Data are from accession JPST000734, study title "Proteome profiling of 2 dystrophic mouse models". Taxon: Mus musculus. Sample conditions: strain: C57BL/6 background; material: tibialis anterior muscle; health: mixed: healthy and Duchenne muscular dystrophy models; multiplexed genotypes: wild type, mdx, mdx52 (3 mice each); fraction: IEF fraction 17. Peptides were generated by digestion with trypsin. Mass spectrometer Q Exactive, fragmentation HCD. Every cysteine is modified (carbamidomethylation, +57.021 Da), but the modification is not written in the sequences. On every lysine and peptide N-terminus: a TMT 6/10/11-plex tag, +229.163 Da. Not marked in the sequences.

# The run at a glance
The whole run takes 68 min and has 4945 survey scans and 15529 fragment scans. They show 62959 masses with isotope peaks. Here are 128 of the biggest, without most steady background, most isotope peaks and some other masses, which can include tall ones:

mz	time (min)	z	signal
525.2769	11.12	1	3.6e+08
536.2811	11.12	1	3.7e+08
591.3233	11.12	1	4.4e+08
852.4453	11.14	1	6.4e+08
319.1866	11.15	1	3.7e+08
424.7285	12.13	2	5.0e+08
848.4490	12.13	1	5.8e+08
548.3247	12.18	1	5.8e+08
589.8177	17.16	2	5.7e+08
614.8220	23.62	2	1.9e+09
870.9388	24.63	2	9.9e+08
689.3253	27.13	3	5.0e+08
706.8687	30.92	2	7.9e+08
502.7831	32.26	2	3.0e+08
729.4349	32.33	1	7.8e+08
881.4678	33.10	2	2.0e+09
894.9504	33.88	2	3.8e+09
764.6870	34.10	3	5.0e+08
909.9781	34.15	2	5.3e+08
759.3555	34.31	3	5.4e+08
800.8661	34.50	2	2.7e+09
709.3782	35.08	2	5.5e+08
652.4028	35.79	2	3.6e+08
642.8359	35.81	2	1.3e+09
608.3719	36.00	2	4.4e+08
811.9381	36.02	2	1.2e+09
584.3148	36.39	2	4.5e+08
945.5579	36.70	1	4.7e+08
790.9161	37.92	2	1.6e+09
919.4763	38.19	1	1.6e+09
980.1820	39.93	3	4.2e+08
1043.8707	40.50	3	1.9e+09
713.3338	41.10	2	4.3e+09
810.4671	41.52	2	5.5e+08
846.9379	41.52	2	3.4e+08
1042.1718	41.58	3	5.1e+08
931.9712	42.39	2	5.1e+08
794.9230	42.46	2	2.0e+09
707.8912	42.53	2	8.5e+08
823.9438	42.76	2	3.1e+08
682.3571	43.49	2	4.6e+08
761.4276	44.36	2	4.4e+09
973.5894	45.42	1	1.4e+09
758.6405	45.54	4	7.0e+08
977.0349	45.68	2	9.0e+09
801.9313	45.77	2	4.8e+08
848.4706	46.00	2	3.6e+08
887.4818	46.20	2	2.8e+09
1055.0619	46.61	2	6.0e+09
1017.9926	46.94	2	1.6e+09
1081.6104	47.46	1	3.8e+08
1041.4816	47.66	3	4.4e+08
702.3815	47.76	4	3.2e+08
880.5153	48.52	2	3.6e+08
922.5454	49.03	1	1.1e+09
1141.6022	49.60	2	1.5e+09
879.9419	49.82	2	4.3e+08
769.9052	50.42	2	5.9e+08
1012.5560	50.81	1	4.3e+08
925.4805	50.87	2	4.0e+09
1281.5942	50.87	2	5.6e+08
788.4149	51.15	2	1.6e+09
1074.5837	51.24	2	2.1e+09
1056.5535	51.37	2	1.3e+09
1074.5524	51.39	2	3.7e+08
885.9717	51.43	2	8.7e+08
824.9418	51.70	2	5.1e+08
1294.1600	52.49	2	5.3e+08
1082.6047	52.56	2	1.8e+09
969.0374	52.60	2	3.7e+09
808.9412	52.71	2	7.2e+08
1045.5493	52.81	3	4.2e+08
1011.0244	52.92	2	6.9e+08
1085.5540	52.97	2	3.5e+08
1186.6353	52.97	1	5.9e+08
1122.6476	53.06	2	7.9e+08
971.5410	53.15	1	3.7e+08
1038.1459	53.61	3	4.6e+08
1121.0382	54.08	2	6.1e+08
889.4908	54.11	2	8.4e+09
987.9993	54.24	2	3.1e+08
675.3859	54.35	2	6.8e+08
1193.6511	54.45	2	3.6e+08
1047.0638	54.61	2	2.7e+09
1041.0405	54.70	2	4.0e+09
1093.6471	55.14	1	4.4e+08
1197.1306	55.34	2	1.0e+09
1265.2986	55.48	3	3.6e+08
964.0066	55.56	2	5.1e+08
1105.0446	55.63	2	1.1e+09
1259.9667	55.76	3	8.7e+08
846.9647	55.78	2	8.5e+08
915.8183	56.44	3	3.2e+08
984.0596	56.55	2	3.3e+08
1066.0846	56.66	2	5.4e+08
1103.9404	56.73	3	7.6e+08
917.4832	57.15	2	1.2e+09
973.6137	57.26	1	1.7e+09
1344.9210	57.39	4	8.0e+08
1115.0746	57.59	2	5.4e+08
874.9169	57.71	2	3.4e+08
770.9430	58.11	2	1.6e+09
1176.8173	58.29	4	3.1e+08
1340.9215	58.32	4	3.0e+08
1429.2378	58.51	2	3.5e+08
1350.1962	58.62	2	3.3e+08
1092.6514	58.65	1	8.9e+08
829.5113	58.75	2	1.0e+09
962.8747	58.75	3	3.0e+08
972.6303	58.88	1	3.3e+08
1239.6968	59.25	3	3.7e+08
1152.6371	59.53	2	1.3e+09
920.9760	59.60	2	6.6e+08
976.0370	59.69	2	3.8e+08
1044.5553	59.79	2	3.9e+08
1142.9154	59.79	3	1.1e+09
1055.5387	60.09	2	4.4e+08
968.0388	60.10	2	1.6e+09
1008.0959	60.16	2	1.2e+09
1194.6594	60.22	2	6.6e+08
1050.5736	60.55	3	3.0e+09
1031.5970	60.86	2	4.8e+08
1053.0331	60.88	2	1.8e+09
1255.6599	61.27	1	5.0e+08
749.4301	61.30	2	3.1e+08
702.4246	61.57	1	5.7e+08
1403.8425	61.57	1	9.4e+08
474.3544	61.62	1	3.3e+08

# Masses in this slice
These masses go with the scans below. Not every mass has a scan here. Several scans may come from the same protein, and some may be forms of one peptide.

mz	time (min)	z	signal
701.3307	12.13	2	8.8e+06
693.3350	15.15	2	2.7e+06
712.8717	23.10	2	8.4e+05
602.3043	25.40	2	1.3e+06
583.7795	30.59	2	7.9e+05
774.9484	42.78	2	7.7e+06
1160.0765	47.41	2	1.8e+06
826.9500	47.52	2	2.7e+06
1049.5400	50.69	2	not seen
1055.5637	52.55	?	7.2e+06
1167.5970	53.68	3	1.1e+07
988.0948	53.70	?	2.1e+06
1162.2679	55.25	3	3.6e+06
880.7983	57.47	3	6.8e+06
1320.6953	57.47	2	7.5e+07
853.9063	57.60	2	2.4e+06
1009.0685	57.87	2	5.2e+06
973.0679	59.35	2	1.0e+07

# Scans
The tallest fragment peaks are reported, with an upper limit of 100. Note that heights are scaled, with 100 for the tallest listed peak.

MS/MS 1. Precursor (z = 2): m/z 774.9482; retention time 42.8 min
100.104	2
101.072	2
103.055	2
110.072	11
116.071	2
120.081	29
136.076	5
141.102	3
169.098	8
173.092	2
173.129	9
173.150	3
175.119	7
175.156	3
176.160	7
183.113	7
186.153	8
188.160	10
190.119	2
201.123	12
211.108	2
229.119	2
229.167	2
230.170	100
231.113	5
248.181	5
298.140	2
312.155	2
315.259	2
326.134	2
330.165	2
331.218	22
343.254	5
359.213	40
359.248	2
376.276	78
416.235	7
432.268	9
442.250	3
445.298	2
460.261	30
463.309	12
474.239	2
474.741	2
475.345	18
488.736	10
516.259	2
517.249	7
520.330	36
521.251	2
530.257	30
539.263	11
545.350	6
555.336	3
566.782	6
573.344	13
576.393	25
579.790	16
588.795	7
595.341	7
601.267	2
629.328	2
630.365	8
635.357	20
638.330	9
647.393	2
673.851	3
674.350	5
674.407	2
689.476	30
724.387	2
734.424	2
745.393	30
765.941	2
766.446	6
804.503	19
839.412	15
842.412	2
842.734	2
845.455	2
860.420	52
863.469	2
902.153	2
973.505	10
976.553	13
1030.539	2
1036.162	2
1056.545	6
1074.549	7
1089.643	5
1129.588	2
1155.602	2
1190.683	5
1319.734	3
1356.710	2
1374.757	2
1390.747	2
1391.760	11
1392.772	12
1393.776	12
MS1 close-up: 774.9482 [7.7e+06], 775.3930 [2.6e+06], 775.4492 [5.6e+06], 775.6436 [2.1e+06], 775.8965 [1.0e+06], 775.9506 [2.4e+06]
Rank 1: ETLGDDITVK
Conf.: secure
Protein: Signal peptide peptidase-like 2A (Sppl2a, Q9JJF9)
Peak labels: 376.276 y1, 475.345 y2, 576.393 y3, 689.476 y4, 804.503 y5, 976.553 y7, 1089.643 y8, 1190.683 y9, 359.213 b1, 460.261 b2, 573.344 b3, 630.365 b4, 745.393 b5, 860.420 b6, 973.505 b7, 1074.549 b8, 359.248 y1-NH3, 442.250 b2-H2O, 555.336 b3-H2O, 842.412 b6-H2O, 1056.545 b8-H2O, 1155.602 b9-H2O, 331.218 a1, 432.268 a2, 545.350 a3, 765.941 prec-H2O(2+), 173.129 internal TV-CO, 183.113 internal TV-H2O, 201.123 internal TV, 229.119 internal DI, 312.155 internal DIT-H2O, 330.165 internal DIT, 230.170 whole tag

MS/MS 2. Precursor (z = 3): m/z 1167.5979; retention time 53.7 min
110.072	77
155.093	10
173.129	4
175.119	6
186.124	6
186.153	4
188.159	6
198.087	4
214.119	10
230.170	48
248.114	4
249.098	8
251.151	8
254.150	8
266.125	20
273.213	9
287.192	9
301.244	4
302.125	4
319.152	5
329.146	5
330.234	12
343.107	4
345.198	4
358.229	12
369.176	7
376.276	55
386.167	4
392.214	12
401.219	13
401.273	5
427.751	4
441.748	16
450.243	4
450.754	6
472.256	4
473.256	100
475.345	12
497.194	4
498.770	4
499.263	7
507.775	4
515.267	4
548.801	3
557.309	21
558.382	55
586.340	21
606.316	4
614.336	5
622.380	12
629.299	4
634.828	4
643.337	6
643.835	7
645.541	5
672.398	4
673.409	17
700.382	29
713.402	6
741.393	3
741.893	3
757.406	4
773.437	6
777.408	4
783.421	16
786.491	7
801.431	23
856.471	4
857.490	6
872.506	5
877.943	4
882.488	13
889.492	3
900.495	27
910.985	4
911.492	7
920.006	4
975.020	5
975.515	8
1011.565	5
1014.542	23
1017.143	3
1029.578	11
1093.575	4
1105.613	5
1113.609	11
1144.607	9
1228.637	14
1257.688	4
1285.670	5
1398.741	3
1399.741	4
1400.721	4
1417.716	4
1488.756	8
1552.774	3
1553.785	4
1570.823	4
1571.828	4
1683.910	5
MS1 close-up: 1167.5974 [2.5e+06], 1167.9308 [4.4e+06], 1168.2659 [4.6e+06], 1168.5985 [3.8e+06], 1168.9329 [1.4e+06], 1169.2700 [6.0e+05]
Rank 1: GADINTVNVDGLTALHQACIDENLDM[+15.9949]VK
Conf.: secure
Protein: Protein phosphatase 1 regulatory subunit 12B (Ppp1r12b, Q8BG95)
Peak labels: 376.276 y1, 475.345 y2, 622.380 y3, 1093.575 y7, 287.192 b1, 358.229 b2, 473.256 b3, 586.340 b4, 700.382 b5, 801.431 b6, 900.495 b7, 1014.542 b8, 1113.609 b9, 1228.637 b10, 1285.670 b11, 1398.741 b12, 1570.823 b14, 1683.910 b15, 910.985 b16(2+), 975.020 b17(2+), 558.382 y3-CH4SO, 673.409 y4-CH4SO, 786.491 y5-CH4SO, 1029.578 y7-CH4SO, 1144.607 y8-CH4SO, 1257.688 y9-CH4SO, 1417.716 y10-CH4SO, 1488.756 y11-CH4SO, 783.421 b6-H2O, 882.488 b7-H2O, 330.234 a2, 773.437 a6, 872.506 a7, 186.124 internal VN-CO, 214.119 internal VN, 251.151 internal LH, 266.125 internal HQ, 329.146 internal NVD, 386.167 internal NVDG, 450.243 internal ALHQ, 497.194 internal HQAC, 110.072 H immonium, 230.170 whole tag, 911.492 b16(2+) 13C, 975.515 b17(2+) 13C, 1399.741 b12 13C, 1571.828 b14 13C

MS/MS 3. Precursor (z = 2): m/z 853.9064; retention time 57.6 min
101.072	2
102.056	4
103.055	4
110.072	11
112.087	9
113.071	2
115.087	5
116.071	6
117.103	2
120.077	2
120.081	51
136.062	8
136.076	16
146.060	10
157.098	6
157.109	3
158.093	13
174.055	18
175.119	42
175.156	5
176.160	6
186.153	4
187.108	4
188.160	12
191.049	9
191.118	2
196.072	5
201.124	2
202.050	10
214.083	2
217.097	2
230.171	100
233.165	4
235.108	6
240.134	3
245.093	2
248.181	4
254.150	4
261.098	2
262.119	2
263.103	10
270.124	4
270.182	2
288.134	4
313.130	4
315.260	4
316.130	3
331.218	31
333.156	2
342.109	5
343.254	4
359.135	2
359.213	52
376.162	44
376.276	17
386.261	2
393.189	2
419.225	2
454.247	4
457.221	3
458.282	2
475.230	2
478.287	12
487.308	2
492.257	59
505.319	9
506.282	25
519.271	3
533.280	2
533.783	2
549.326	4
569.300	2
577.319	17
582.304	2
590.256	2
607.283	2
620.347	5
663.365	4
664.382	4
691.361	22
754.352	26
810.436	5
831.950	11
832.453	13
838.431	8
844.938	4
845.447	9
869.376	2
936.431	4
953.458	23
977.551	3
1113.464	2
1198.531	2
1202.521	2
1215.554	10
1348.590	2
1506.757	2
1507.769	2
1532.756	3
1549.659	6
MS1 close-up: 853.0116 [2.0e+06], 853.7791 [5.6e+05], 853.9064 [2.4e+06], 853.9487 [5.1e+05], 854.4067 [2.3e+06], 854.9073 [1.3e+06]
Rank 1: EFANFDFDVW[+31.9898]R
Conf.: probable
Protein: Microtubule-actin cross-linking factor 1, isoforms 1/2/3/4 (Macf1, Q9QXZ0)
Peak labels: 175.119 y1, 393.189 y2, 492.257 y3, 607.283 y4, 754.352 y5, 869.376 y6, 1348.590 y10, 359.213 b1, 506.282 b2, 577.319 b3, 691.361 b4, 838.431 b5, 953.458 b6, 1215.554 b8, 157.109 y1-H2O, 158.093 y1-NH3, 376.162 y2-NH3, 475.230 y3-NH3, 590.256 y4-NH3, 1113.464 y8-NH3, 936.431 b6-NH3, 1198.531 b8-NH3, 331.218 a1, 478.287 a2, 549.326 a3, 663.365 a4, 810.436 a5, 235.108 internal FD-CO, 262.119 internal NF, 263.103 internal FD, 333.156 internal FAN, 102.056 E immonium, 112.087 R-NH3 immonium, 120.081 F immonium, 230.171 whole tag

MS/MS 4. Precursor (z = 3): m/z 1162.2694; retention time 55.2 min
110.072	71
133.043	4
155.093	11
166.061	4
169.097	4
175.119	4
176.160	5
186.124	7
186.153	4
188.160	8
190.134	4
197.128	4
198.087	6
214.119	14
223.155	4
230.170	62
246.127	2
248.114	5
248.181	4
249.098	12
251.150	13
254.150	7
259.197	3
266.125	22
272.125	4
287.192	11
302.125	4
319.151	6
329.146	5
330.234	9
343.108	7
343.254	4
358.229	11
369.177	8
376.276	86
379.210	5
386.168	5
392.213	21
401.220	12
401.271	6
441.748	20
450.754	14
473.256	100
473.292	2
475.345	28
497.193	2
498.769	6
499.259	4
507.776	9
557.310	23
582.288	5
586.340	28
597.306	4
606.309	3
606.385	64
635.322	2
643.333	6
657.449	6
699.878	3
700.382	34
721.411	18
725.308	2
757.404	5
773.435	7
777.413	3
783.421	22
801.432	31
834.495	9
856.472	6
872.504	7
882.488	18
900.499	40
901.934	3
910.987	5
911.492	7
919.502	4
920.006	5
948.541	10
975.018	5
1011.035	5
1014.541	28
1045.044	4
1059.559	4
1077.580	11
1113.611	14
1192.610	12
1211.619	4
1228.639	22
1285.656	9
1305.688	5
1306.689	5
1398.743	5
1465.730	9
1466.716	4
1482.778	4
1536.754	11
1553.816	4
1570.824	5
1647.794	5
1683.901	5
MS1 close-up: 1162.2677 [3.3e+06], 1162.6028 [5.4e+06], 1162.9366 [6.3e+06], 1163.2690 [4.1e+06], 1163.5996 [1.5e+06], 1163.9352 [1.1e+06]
Against scan 2, this peptide measures about 15.99 Da lighter. Shared peaks include scan 2's b11, b12, b14, b15, b16(2+), b17(2+), y1 and y2. Shifted by that mass: that scan's y3 to 606.385, y7 to 1077.580.
Rank 1: GADINTVNVDGLTALHQACIDENLDMVK
Conf.: secure
Protein: Protein phosphatase 1 regulatory subunit 12B (Ppp1r12b, Q8BG95)
Peak labels: 376.276 y1, 475.345 y2, 606.385 y3, 721.411 y4, 834.495 y5, 948.541 y6, 1077.580 y7, 1192.610 y8, 1305.688 y9, 1465.730 y10, 1536.754 y11, 287.192 b1, 358.229 b2, 473.256 b3, 586.340 b4, 700.382 b5, 801.432 b6, 900.499 b7, 1014.541 b8, 1113.611 b9, 1228.639 b10, 1285.656 b11, 1398.743 b12, 1570.824 b14, 1683.901 b15, 910.987 b16(2+), 975.018 b17(2+), 1647.794 y12-NH3, 783.421 b6-H2O, 882.488 b7-H2O, 1211.619 b10-NH3, 259.197 a1, 330.234 a2, 773.435 a6, 872.504 a7, 186.124 internal VN-CO, 214.119 internal VN, 223.155 internal LH-CO, 251.150 internal LH, 266.125 internal HQ, 272.125 internal VDG, 329.146 internal NVD, 379.210 internal LHQ, 386.168 internal NVDG, 497.193 internal HQAC, 110.072 H immonium, 133.043 C(cam) immonium, 230.170 whole tag, 911.492 b16(2+) 13C, 1306.689 y9 13C

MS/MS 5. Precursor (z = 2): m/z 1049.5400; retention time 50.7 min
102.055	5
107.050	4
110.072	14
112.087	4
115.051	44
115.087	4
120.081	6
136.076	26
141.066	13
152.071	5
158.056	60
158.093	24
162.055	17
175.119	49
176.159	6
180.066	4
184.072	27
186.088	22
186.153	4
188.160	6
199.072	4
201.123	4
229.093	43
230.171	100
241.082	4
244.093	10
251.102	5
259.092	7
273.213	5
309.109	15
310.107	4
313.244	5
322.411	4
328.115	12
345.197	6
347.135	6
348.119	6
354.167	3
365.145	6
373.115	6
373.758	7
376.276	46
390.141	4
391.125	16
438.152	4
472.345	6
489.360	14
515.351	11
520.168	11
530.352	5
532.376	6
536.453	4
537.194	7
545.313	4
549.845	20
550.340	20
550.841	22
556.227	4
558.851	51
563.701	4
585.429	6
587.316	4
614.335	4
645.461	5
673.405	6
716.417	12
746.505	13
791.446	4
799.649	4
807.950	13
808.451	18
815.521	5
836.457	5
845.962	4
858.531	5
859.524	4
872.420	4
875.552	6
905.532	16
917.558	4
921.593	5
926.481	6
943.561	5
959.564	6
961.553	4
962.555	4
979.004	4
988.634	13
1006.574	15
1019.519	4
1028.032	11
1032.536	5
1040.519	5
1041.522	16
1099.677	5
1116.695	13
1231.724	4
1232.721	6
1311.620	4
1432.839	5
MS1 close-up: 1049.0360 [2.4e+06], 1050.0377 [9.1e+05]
Rank 1: unidentified

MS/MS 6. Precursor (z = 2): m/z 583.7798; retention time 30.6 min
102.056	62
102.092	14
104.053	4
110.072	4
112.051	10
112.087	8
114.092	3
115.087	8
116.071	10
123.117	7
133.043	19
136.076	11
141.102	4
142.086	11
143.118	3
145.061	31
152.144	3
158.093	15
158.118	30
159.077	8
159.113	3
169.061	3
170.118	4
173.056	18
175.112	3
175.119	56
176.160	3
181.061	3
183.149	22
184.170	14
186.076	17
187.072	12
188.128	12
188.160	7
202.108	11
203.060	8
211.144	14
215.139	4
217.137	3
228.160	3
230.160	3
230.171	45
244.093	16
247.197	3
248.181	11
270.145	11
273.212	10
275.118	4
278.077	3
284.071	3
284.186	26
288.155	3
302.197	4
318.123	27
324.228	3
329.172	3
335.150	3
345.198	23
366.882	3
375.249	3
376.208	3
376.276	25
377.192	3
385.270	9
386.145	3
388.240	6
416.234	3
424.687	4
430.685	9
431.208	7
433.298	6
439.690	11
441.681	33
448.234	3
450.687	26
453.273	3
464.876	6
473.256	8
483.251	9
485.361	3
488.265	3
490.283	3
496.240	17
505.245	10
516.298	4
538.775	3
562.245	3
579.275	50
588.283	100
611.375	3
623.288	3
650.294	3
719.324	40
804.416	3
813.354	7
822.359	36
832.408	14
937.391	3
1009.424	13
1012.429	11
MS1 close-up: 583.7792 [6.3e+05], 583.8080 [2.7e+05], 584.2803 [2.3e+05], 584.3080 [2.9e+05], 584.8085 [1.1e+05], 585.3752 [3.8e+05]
Rank 1: DAGDMLCR
Conf.: secure
Protein: Antigen peptide transporter 1 (Tap1, P21958)
Peak labels: 175.119 y1, 335.150 y2, 448.234 y3, 579.275 y4, 822.359 y7, 345.198 b1, 416.234 b2, 473.256 b3, 588.283 b4, 719.324 b5, 832.408 b6, 158.093 y1-NH3, 318.123 y2-NH3, 431.208 y3-NH3, 562.245 y4-NH3, 388.240 a2, 804.416 a6, 244.093 internal AGD, 104.053 M immonium, 112.087 R-NH3 immonium, 133.043 C(cam) immonium, 230.171 whole tag

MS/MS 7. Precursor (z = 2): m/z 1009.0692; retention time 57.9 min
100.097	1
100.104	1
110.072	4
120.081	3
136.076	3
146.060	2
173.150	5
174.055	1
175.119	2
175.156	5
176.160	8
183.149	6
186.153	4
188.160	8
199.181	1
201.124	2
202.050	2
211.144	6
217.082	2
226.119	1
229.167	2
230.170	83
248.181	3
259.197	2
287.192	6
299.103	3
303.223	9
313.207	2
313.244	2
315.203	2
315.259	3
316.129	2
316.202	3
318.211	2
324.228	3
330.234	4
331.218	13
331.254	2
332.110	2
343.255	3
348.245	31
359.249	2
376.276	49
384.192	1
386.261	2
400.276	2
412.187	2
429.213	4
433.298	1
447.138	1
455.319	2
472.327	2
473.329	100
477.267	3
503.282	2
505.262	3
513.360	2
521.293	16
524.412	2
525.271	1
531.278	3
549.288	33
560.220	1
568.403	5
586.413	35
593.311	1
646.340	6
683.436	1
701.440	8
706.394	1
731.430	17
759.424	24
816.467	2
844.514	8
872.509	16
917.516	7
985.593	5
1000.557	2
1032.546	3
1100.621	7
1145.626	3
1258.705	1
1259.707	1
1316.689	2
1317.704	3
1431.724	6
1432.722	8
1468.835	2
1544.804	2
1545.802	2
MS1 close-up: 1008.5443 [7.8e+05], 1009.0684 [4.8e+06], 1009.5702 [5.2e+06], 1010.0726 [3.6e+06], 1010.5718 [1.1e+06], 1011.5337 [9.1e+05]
Rank 1: TW[+31.9898]PLILDTDDLPK
Conf.: probable
Protein: Disco interacting protein 2 homolog C (Dip2c, E9PWR4)
Peak labels: 376.276 y1, 473.329 y2, 586.413 y3, 701.440 y4, 816.467 y5, 917.516 y6, 1032.546 y7, 1145.626 y8, 1258.705 y9, 1468.835 y11, 331.218 b1, 549.288 b2, 646.340 b3, 759.424 b4, 872.509 b5, 985.593 b6, 1100.621 b7, 1316.689 b9, 1431.724 b10, 1544.804 b11, 359.249 y1-NH3, 455.319 y2-H2O, 568.403 y3-H2O, 683.436 y4-H2O, 531.278 b2-H2O, 303.223 a1, 521.293 a2, 731.430 a4, 844.514 a5, 1000.557 prec-NH3(2+), 183.149 internal PL-CO, 211.144 internal PL, 217.082 internal DT, 316.129 internal W[+31.9898]P, 324.228 internal PLI, 332.110 internal DTD, 429.213 internal W[+31.9898]PL, 447.138 internal DTDD, 230.170 whole tag, 1259.707 y9 13C, 1432.722 b10 13C, 1545.802 b11 13C

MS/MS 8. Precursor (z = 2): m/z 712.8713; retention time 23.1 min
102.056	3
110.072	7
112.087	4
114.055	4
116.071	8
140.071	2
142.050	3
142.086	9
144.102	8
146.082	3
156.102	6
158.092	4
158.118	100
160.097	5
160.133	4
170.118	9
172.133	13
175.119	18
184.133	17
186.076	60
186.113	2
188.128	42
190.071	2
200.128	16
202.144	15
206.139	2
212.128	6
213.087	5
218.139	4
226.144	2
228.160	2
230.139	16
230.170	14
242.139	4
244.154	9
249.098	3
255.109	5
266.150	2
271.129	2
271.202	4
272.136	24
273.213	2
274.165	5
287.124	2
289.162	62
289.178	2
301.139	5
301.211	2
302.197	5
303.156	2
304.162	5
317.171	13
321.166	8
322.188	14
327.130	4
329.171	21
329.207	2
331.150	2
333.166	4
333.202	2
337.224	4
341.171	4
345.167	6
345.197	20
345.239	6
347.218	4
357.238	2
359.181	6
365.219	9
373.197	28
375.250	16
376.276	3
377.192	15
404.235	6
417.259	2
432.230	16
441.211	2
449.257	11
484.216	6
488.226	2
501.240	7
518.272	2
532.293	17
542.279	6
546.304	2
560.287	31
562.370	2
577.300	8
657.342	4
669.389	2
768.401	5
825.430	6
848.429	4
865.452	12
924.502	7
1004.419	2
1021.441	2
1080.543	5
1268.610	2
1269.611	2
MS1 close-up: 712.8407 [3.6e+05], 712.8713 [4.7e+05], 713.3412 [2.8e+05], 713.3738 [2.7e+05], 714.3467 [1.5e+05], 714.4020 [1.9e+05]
Rank 1: DSQPPAVPDNR
Conf.: secure
Protein: Pericentriolar material 1 protein (Pcm1, Q9R0L6)
Peak labels: 175.119 y1, 289.162 y2, 501.240 y4, 768.401 y7, 865.452 y8, 1080.543 y10, 345.197 b1, 432.230 b2, 560.287 b3, 657.342 b4, 825.430 b6, 924.502 b7, 158.092 y1-NH3, 272.136 y2-NH3, 484.216 y4-NH3, 848.429 y8-NH3, 542.279 b3-H2O, 404.235 a2, 532.293 a3, 266.150 internal PPA, 327.130 internal PDN, 365.219 internal PPAV, 577.300 internal PPAVPD, 112.087 R-NH3 immonium, 230.170 whole tag

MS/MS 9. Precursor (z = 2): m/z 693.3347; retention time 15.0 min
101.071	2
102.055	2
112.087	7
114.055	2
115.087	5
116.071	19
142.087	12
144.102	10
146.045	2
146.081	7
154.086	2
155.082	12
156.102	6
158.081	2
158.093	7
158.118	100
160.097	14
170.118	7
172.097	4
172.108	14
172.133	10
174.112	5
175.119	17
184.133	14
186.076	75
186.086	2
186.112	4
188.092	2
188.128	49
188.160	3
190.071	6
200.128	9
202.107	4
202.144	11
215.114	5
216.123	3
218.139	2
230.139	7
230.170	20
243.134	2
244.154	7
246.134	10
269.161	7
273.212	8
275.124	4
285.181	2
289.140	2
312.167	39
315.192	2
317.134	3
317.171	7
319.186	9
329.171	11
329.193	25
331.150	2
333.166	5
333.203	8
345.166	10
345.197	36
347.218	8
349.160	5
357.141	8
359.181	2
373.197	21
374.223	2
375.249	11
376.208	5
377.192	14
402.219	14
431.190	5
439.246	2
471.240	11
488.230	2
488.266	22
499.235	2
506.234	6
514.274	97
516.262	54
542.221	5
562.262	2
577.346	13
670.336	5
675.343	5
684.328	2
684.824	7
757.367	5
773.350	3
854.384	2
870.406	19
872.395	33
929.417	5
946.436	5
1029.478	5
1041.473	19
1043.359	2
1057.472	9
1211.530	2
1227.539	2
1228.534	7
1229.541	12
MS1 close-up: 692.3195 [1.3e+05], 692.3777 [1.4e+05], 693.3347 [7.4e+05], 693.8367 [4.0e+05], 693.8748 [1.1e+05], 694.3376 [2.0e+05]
Rank 1: DGNPGSDGQPGR
Conf.: secure
Protein: Collagen alpha-1(III) chain (Col3a1, P08121)
Peak labels: 175.119 y1, 329.193 y3, 514.274 y5, 773.350 y8, 870.406 y9, 1041.473 y11, 345.197 b1, 402.219 b2, 516.262 b3, 670.336 b5, 757.367 b6, 872.395 b7, 929.417 b8, 1057.472 b9, 158.093 y1-NH3, 215.114 y2-NH3, 312.167 y3-NH3, 499.235 b3-NH3, 854.384 b7-H2O, 374.223 a2, 488.266 a3, 1029.478 a9, 684.328 prec-H2O(2+), 684.824 prec-NH3(2+), 357.141 internal PGSD, 542.221 internal PGSDGQ, 101.071 Q immonium, 112.087 R-NH3 immonium, 230.170 whole tag

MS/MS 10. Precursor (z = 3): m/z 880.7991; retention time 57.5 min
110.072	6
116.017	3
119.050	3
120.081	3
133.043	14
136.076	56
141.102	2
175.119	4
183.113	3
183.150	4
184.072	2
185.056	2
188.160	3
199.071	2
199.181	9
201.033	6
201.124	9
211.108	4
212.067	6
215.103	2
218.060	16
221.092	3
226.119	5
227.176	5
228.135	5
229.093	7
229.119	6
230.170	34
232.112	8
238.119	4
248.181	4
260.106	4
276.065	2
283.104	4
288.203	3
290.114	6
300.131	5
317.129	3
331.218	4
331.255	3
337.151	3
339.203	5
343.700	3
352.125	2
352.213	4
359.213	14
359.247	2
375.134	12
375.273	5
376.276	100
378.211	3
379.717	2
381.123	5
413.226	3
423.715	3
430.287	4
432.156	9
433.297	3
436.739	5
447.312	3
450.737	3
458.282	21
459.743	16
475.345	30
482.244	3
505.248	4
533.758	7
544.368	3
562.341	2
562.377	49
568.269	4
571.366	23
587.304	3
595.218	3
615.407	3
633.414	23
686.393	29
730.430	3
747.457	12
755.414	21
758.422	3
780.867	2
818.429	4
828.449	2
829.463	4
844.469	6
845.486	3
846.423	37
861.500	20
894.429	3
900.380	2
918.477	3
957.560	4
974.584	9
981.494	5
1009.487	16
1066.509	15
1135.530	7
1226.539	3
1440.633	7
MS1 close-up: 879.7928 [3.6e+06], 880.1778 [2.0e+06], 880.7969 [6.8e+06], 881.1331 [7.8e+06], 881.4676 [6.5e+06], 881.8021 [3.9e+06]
Rank 1: EVLDCYGCVDILINNASVK
Conf.: secure
Protein: Dehydrogenase/reductase SDR family member 7C (Dhrs7c, Q8CHS7)
Peak labels: 376.276 y1, 475.345 y2, 562.377 y3, 633.414 y4, 747.457 y5, 861.500 y6, 974.584 y7, 359.213 b1, 458.282 b2, 571.366 b3, 686.393 b4, 846.423 b5, 1009.487 b6, 1066.509 b7, 1226.539 b8, 1440.633 b10, 359.247 y1-NH3, 544.368 y3-H2O, 615.407 y4-H2O, 730.430 y5-NH3, 844.469 y6-NH3, 957.560 y7-NH3, 331.218 a1, 430.287 a2, 818.429 a5, 981.494 a6, 199.181 internal IL-CO, 201.124 internal LD-CO, 215.103 internal VD, 218.060 internal GC, 221.092 internal YG, 227.176 internal IL, 228.135 internal IN, 229.093 internal NN, 229.119 internal LD, 232.112 internal CV-CO, 260.106 internal CV, 276.065 internal DC, 300.131 internal NNA, 317.129 internal GCV, 375.134 internal CVD, 381.123 internal CYG, 432.156 internal GCVD, 133.043 C(cam) immonium, 136.076 Y immonium, 230.170 whole tag

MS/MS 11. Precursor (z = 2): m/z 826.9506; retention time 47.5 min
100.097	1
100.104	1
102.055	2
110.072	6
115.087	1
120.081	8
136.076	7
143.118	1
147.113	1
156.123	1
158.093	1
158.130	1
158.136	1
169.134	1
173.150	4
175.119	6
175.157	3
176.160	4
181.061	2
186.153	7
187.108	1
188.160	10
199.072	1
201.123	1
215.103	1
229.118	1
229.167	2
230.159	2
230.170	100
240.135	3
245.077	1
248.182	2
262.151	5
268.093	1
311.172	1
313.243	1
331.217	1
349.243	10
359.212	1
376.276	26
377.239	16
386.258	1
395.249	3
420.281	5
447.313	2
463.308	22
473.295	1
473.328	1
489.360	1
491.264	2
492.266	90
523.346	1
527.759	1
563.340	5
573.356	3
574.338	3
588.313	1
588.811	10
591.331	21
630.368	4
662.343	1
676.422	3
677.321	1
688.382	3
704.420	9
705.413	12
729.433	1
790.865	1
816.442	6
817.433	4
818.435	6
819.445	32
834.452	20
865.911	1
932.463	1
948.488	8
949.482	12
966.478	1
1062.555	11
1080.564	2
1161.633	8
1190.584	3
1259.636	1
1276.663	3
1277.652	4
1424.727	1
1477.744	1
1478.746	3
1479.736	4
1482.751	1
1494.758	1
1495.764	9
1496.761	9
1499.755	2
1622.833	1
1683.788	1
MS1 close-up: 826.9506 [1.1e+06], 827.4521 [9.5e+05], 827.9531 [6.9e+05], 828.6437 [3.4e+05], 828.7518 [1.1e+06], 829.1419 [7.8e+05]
Rank 1: FDVLDENQSK
Conf.: secure
Protein: E3 ubiquitin-protein ligase TRAF7 (Traf7, Q922B6)
Peak labels: 376.276 y1, 463.308 y2, 705.413 y4, 834.452 y5, 949.482 y6, 1062.555 y7, 1161.633 y8, 1276.663 y9, 377.239 b1, 492.266 b2, 591.331 b3, 704.420 b4, 819.445 b5, 948.488 b6, 1190.584 b8, 573.356 y3-H2O, 574.338 y3-NH3, 688.382 y4-NH3, 816.442 y5-H2O, 817.433 y5-NH3, 1259.636 y9-NH3, 349.243 a1, 563.340 a3, 676.422 a4, 818.435 prec-NH3(2+), 187.108 internal DV-CO, 201.123 internal LD-CO, 215.103 internal DV, 229.118 internal LD, 245.077 internal DE, 102.055 E immonium, 120.081 F immonium, 230.170 whole tag

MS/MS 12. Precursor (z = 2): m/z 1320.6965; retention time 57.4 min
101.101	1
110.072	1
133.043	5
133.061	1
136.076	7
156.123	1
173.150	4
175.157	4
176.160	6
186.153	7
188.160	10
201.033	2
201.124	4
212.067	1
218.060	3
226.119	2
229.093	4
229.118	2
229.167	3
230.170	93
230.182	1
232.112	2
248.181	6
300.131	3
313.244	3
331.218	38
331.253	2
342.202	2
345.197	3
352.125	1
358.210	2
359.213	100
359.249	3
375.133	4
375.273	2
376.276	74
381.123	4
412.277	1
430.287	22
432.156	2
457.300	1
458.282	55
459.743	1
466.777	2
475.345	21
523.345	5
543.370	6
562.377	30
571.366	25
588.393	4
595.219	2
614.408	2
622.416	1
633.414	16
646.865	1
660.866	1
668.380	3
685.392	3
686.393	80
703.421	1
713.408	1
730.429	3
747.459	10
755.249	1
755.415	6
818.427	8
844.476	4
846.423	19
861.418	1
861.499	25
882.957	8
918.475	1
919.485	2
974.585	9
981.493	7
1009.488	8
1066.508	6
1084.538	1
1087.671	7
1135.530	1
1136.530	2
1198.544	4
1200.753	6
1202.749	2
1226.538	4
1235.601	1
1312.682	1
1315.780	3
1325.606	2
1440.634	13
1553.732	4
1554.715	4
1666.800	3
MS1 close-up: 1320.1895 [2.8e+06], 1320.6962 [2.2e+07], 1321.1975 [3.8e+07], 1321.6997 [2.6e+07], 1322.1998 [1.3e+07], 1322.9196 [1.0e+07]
Same neutral mass as scan 10, in a different charge state and at about the same time. Recurring here: scan 10's b10, y1, y2, y3, y4, y5, y6 and y7.
Rank 1: EVLDCYGCVDILINNASVK
Conf.: secure
Protein: Dehydrogenase/reductase SDR family member 7C (Dhrs7c, Q8CHS7)
Peak labels: 376.276 y1, 475.345 y2, 562.377 y3, 633.414 y4, 747.459 y5, 861.499 y6, 974.585 y7, 1087.671 y8, 1200.753 y9, 1315.780 y10, 359.213 b1, 458.282 b2, 571.366 b3, 686.393 b4, 846.423 b5, 1009.488 b6, 1066.508 b7, 1226.538 b8, 1325.606 b9, 1440.634 b10, 1553.732 b11, 1666.800 b12, 359.249 y1-NH3, 730.429 y5-NH3, 844.476 y6-NH3, 668.380 b4-H2O, 331.218 a1, 430.287 a2, 543.370 a3, 818.427 a5, 981.493 a6, 1198.544 a8, 201.124 internal LD-CO, 218.060 internal GC, 229.093 internal NN, 229.118 internal LD, 300.131 internal NNA, 342.202 internal DIL, 375.133 internal CVD, 381.123 internal CYG, 432.156 internal GCVD, 133.043 C(cam) immonium, 136.076 Y immonium, 230.170 whole tag

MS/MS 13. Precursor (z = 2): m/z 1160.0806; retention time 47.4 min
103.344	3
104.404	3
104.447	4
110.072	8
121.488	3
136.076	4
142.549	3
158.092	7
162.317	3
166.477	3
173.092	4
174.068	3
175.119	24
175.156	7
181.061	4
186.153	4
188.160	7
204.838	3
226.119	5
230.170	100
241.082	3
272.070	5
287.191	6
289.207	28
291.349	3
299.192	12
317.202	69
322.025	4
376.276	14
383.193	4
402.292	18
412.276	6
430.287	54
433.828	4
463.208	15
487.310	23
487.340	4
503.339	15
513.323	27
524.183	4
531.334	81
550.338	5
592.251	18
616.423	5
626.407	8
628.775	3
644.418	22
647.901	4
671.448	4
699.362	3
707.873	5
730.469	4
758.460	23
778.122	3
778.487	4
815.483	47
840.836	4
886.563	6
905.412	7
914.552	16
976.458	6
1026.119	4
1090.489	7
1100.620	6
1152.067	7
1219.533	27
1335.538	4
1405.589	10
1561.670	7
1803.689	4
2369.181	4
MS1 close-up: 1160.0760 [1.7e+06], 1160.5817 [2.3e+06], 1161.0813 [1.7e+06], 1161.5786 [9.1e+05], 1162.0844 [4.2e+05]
Rank 1: SLTINGVADENALAEECQR
Conf.: secure
Protein: DnaJ homolog subfamily B member 6 (Dnajb6, O54946)
Peak labels: 175.119 y1, 463.208 y3, 592.251 y4, 905.412 y7, 976.458 y8, 1090.489 y9, 1219.533 y10, 1405.589 y12, 317.202 b1, 430.287 b2, 531.334 b3, 644.418 b4, 758.460 b5, 815.483 b6, 914.552 b7, 1100.620 b9, 158.092 y1-NH3, 412.276 b2-H2O, 513.323 b3-H2O, 626.407 b4-H2O, 289.207 a1, 402.292 a2, 503.339 a3, 616.423 a4, 730.469 a5, 230.170 whole tag

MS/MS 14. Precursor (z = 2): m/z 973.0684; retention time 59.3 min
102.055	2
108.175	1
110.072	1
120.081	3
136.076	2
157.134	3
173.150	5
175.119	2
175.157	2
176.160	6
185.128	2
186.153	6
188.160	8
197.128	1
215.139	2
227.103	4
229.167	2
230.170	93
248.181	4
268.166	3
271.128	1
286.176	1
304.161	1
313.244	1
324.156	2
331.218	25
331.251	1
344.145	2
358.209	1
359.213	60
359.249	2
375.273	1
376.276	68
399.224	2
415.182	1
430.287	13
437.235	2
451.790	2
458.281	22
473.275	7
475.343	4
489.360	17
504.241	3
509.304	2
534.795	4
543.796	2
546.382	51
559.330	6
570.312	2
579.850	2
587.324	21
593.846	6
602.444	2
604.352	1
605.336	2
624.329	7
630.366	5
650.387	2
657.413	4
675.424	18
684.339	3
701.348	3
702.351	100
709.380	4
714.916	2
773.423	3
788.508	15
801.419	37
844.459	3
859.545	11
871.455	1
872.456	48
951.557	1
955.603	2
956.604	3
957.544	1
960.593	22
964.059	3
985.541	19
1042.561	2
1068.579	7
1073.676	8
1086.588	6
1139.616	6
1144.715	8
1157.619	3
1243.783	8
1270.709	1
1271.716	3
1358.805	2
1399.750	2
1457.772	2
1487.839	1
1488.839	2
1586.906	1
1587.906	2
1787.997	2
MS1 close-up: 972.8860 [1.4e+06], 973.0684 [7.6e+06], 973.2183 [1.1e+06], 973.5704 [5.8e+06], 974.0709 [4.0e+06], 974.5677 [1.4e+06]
Rank 1: EVEN[+0.9840]VAITALEGLK
Conf.: secure
Protein: Creatine kinase S-type, mitochondrial (Ckmt2, Q6P8J7)
Peak labels: 376.276 y1, 489.360 y2, 546.382 y3, 675.424 y4, 788.508 y5, 859.545 y6, 960.593 y7, 1073.676 y8, 1144.715 y9, 1243.783 y10, 1358.805 y11, 1487.839 y12, 359.213 b1, 458.281 b2, 587.324 b3, 702.351 b4, 801.419 b5, 872.456 b6, 985.541 b7, 1086.588 b8, 1157.619 b9, 1270.709 b10, 1399.750 b11, 359.249 y1-NH3, 657.413 y4-H2O, 684.339 b4-H2O, 1068.579 b8-H2O, 1139.616 b9-H2O, 331.218 a1, 430.287 a2, 559.330 a3, 773.423 a5, 844.459 a6, 957.544 a7, 964.059 prec-H2O(2+), 157.134 internal AI-CO, 185.128 internal AI, 197.128 internal IT-H2O, 215.139 internal IT, 268.166 internal AIT-H2O, 286.176 internal AIT, 344.145 internal VEN[+0.9840], 399.224 internal N[+0.9840]VAI, 415.182 internal EN[+0.9840]VA, 102.055 E immonium, 230.170 whole tag

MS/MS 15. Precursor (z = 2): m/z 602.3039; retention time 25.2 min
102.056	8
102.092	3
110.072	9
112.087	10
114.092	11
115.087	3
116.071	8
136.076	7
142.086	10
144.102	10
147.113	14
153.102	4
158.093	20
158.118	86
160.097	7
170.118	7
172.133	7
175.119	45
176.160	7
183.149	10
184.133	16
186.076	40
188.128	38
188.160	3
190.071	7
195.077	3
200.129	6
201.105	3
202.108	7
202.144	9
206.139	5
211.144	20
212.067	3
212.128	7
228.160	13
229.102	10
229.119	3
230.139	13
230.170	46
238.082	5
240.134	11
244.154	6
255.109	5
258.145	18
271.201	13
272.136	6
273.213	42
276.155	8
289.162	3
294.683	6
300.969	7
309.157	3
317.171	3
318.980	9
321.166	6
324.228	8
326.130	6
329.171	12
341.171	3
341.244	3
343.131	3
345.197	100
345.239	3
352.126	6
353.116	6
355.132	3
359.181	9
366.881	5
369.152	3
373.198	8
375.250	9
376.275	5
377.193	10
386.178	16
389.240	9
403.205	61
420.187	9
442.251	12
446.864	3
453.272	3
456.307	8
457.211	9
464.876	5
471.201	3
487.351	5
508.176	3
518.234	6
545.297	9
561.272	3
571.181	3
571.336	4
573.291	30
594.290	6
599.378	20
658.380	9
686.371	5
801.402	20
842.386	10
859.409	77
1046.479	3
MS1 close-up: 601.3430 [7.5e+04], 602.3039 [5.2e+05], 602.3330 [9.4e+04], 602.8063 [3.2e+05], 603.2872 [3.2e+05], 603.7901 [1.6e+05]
Rank 1: DPMIDNNR
Conf.: secure
Protein: Protein arginine N-methyltransferase 5 (Prmt5, Q8CIG8)
Peak labels: 175.119 y1, 289.162 y2, 403.205 y3, 518.234 y4, 859.409 y7, 345.197 b1, 442.251 b2, 573.291 b3, 686.371 b4, 801.402 b5, 158.093 y1-NH3, 272.136 y2-NH3, 386.178 y3-NH3, 842.386 y7-NH3, 545.297 a3, 658.380 a4, 457.211 internal PMID, 112.087 R-NH3 immonium, 230.170 whole tag

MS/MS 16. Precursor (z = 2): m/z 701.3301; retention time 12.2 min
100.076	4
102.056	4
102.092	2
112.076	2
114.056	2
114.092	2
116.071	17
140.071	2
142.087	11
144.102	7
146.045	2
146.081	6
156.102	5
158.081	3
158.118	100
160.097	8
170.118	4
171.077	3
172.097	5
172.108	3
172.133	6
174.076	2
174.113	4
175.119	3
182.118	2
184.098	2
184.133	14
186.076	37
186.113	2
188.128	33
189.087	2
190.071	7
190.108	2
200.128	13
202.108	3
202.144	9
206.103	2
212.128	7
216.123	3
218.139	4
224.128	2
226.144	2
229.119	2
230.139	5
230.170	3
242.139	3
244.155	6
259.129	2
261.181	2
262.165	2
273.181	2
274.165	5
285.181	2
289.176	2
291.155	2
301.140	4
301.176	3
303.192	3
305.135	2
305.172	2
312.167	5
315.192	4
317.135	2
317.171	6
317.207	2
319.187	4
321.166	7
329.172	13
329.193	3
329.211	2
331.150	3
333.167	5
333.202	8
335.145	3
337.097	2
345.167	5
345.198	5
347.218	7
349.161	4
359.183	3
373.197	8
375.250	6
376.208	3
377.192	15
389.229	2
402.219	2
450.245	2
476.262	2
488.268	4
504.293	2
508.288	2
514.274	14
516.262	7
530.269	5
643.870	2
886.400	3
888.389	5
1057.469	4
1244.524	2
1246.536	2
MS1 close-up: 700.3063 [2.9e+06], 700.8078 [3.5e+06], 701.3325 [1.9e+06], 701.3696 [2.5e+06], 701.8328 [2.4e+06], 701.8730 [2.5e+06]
Rank 1: DGNP[+15.9949]GSDGQPGR
Conf.: outside chance
Protein: Collagen alpha-1(III) chain (Col3a1, P08121), if the peptide is right
Peak labels: 175.119 y1, 329.193 y3, 514.274 y5, 886.400 y9, 1057.469 y11, 345.198 b1, 402.219 b2, 516.262 b3, 888.389 b7, 312.167 y3-NH3, 488.268 a3, 230.170 whole tag

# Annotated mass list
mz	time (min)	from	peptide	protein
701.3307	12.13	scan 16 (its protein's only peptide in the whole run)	DGNP[+15.9949]GSDGQPGR (only a guess)	Col3a1, if the peptide is right (rests on one peptide)
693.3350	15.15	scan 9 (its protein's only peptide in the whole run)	DGNPGSDGQPGR	Col3a1 (rests on one peptide)
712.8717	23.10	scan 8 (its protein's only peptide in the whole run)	DSQPPAVPDNR	Pcm1 (rests on one peptide)
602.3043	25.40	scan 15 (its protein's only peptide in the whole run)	DPMIDNNR	Prmt5 (rests on one peptide)
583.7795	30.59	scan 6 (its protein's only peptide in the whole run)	DAGDMLCR	Tap1 (rests on one peptide)
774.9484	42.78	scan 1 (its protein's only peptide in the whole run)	ETLGDDITVK	Sppl2a (rests on one peptide)
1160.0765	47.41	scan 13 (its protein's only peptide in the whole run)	SLTINGVADENALAEECQR	Dnajb6 (rests on one peptide)
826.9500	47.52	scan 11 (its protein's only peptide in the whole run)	FDVLDENQSK	Traf7 (rests on one peptide)
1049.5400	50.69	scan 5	no label	-
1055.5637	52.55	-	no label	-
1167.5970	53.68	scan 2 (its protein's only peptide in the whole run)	GADINTVNVDGLTALHQACIDENLDM[+15.9949]VK	Ppp1r12b (rests on one peptide)
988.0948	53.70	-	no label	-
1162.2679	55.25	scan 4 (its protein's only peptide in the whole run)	GADINTVNVDGLTALHQACIDENLDMVK	Ppp1r12b (rests on one peptide)
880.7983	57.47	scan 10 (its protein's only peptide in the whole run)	EVLDCYGCVDILINNASVK	Dhrs7c (rests on one peptide)
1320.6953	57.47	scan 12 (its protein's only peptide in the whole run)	EVLDCYGCVDILINNASVK	Dhrs7c (rests on one peptide)
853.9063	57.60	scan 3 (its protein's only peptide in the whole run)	EFANFDFDVW[+31.9898]R	Macf1 (rests on one peptide)
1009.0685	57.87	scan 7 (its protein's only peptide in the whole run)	TW[+31.9898]PLILDTDDLPK	Dip2c (rests on one peptide)
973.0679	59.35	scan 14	EVEN[+0.9840]VAITALEGLK	Ckmt2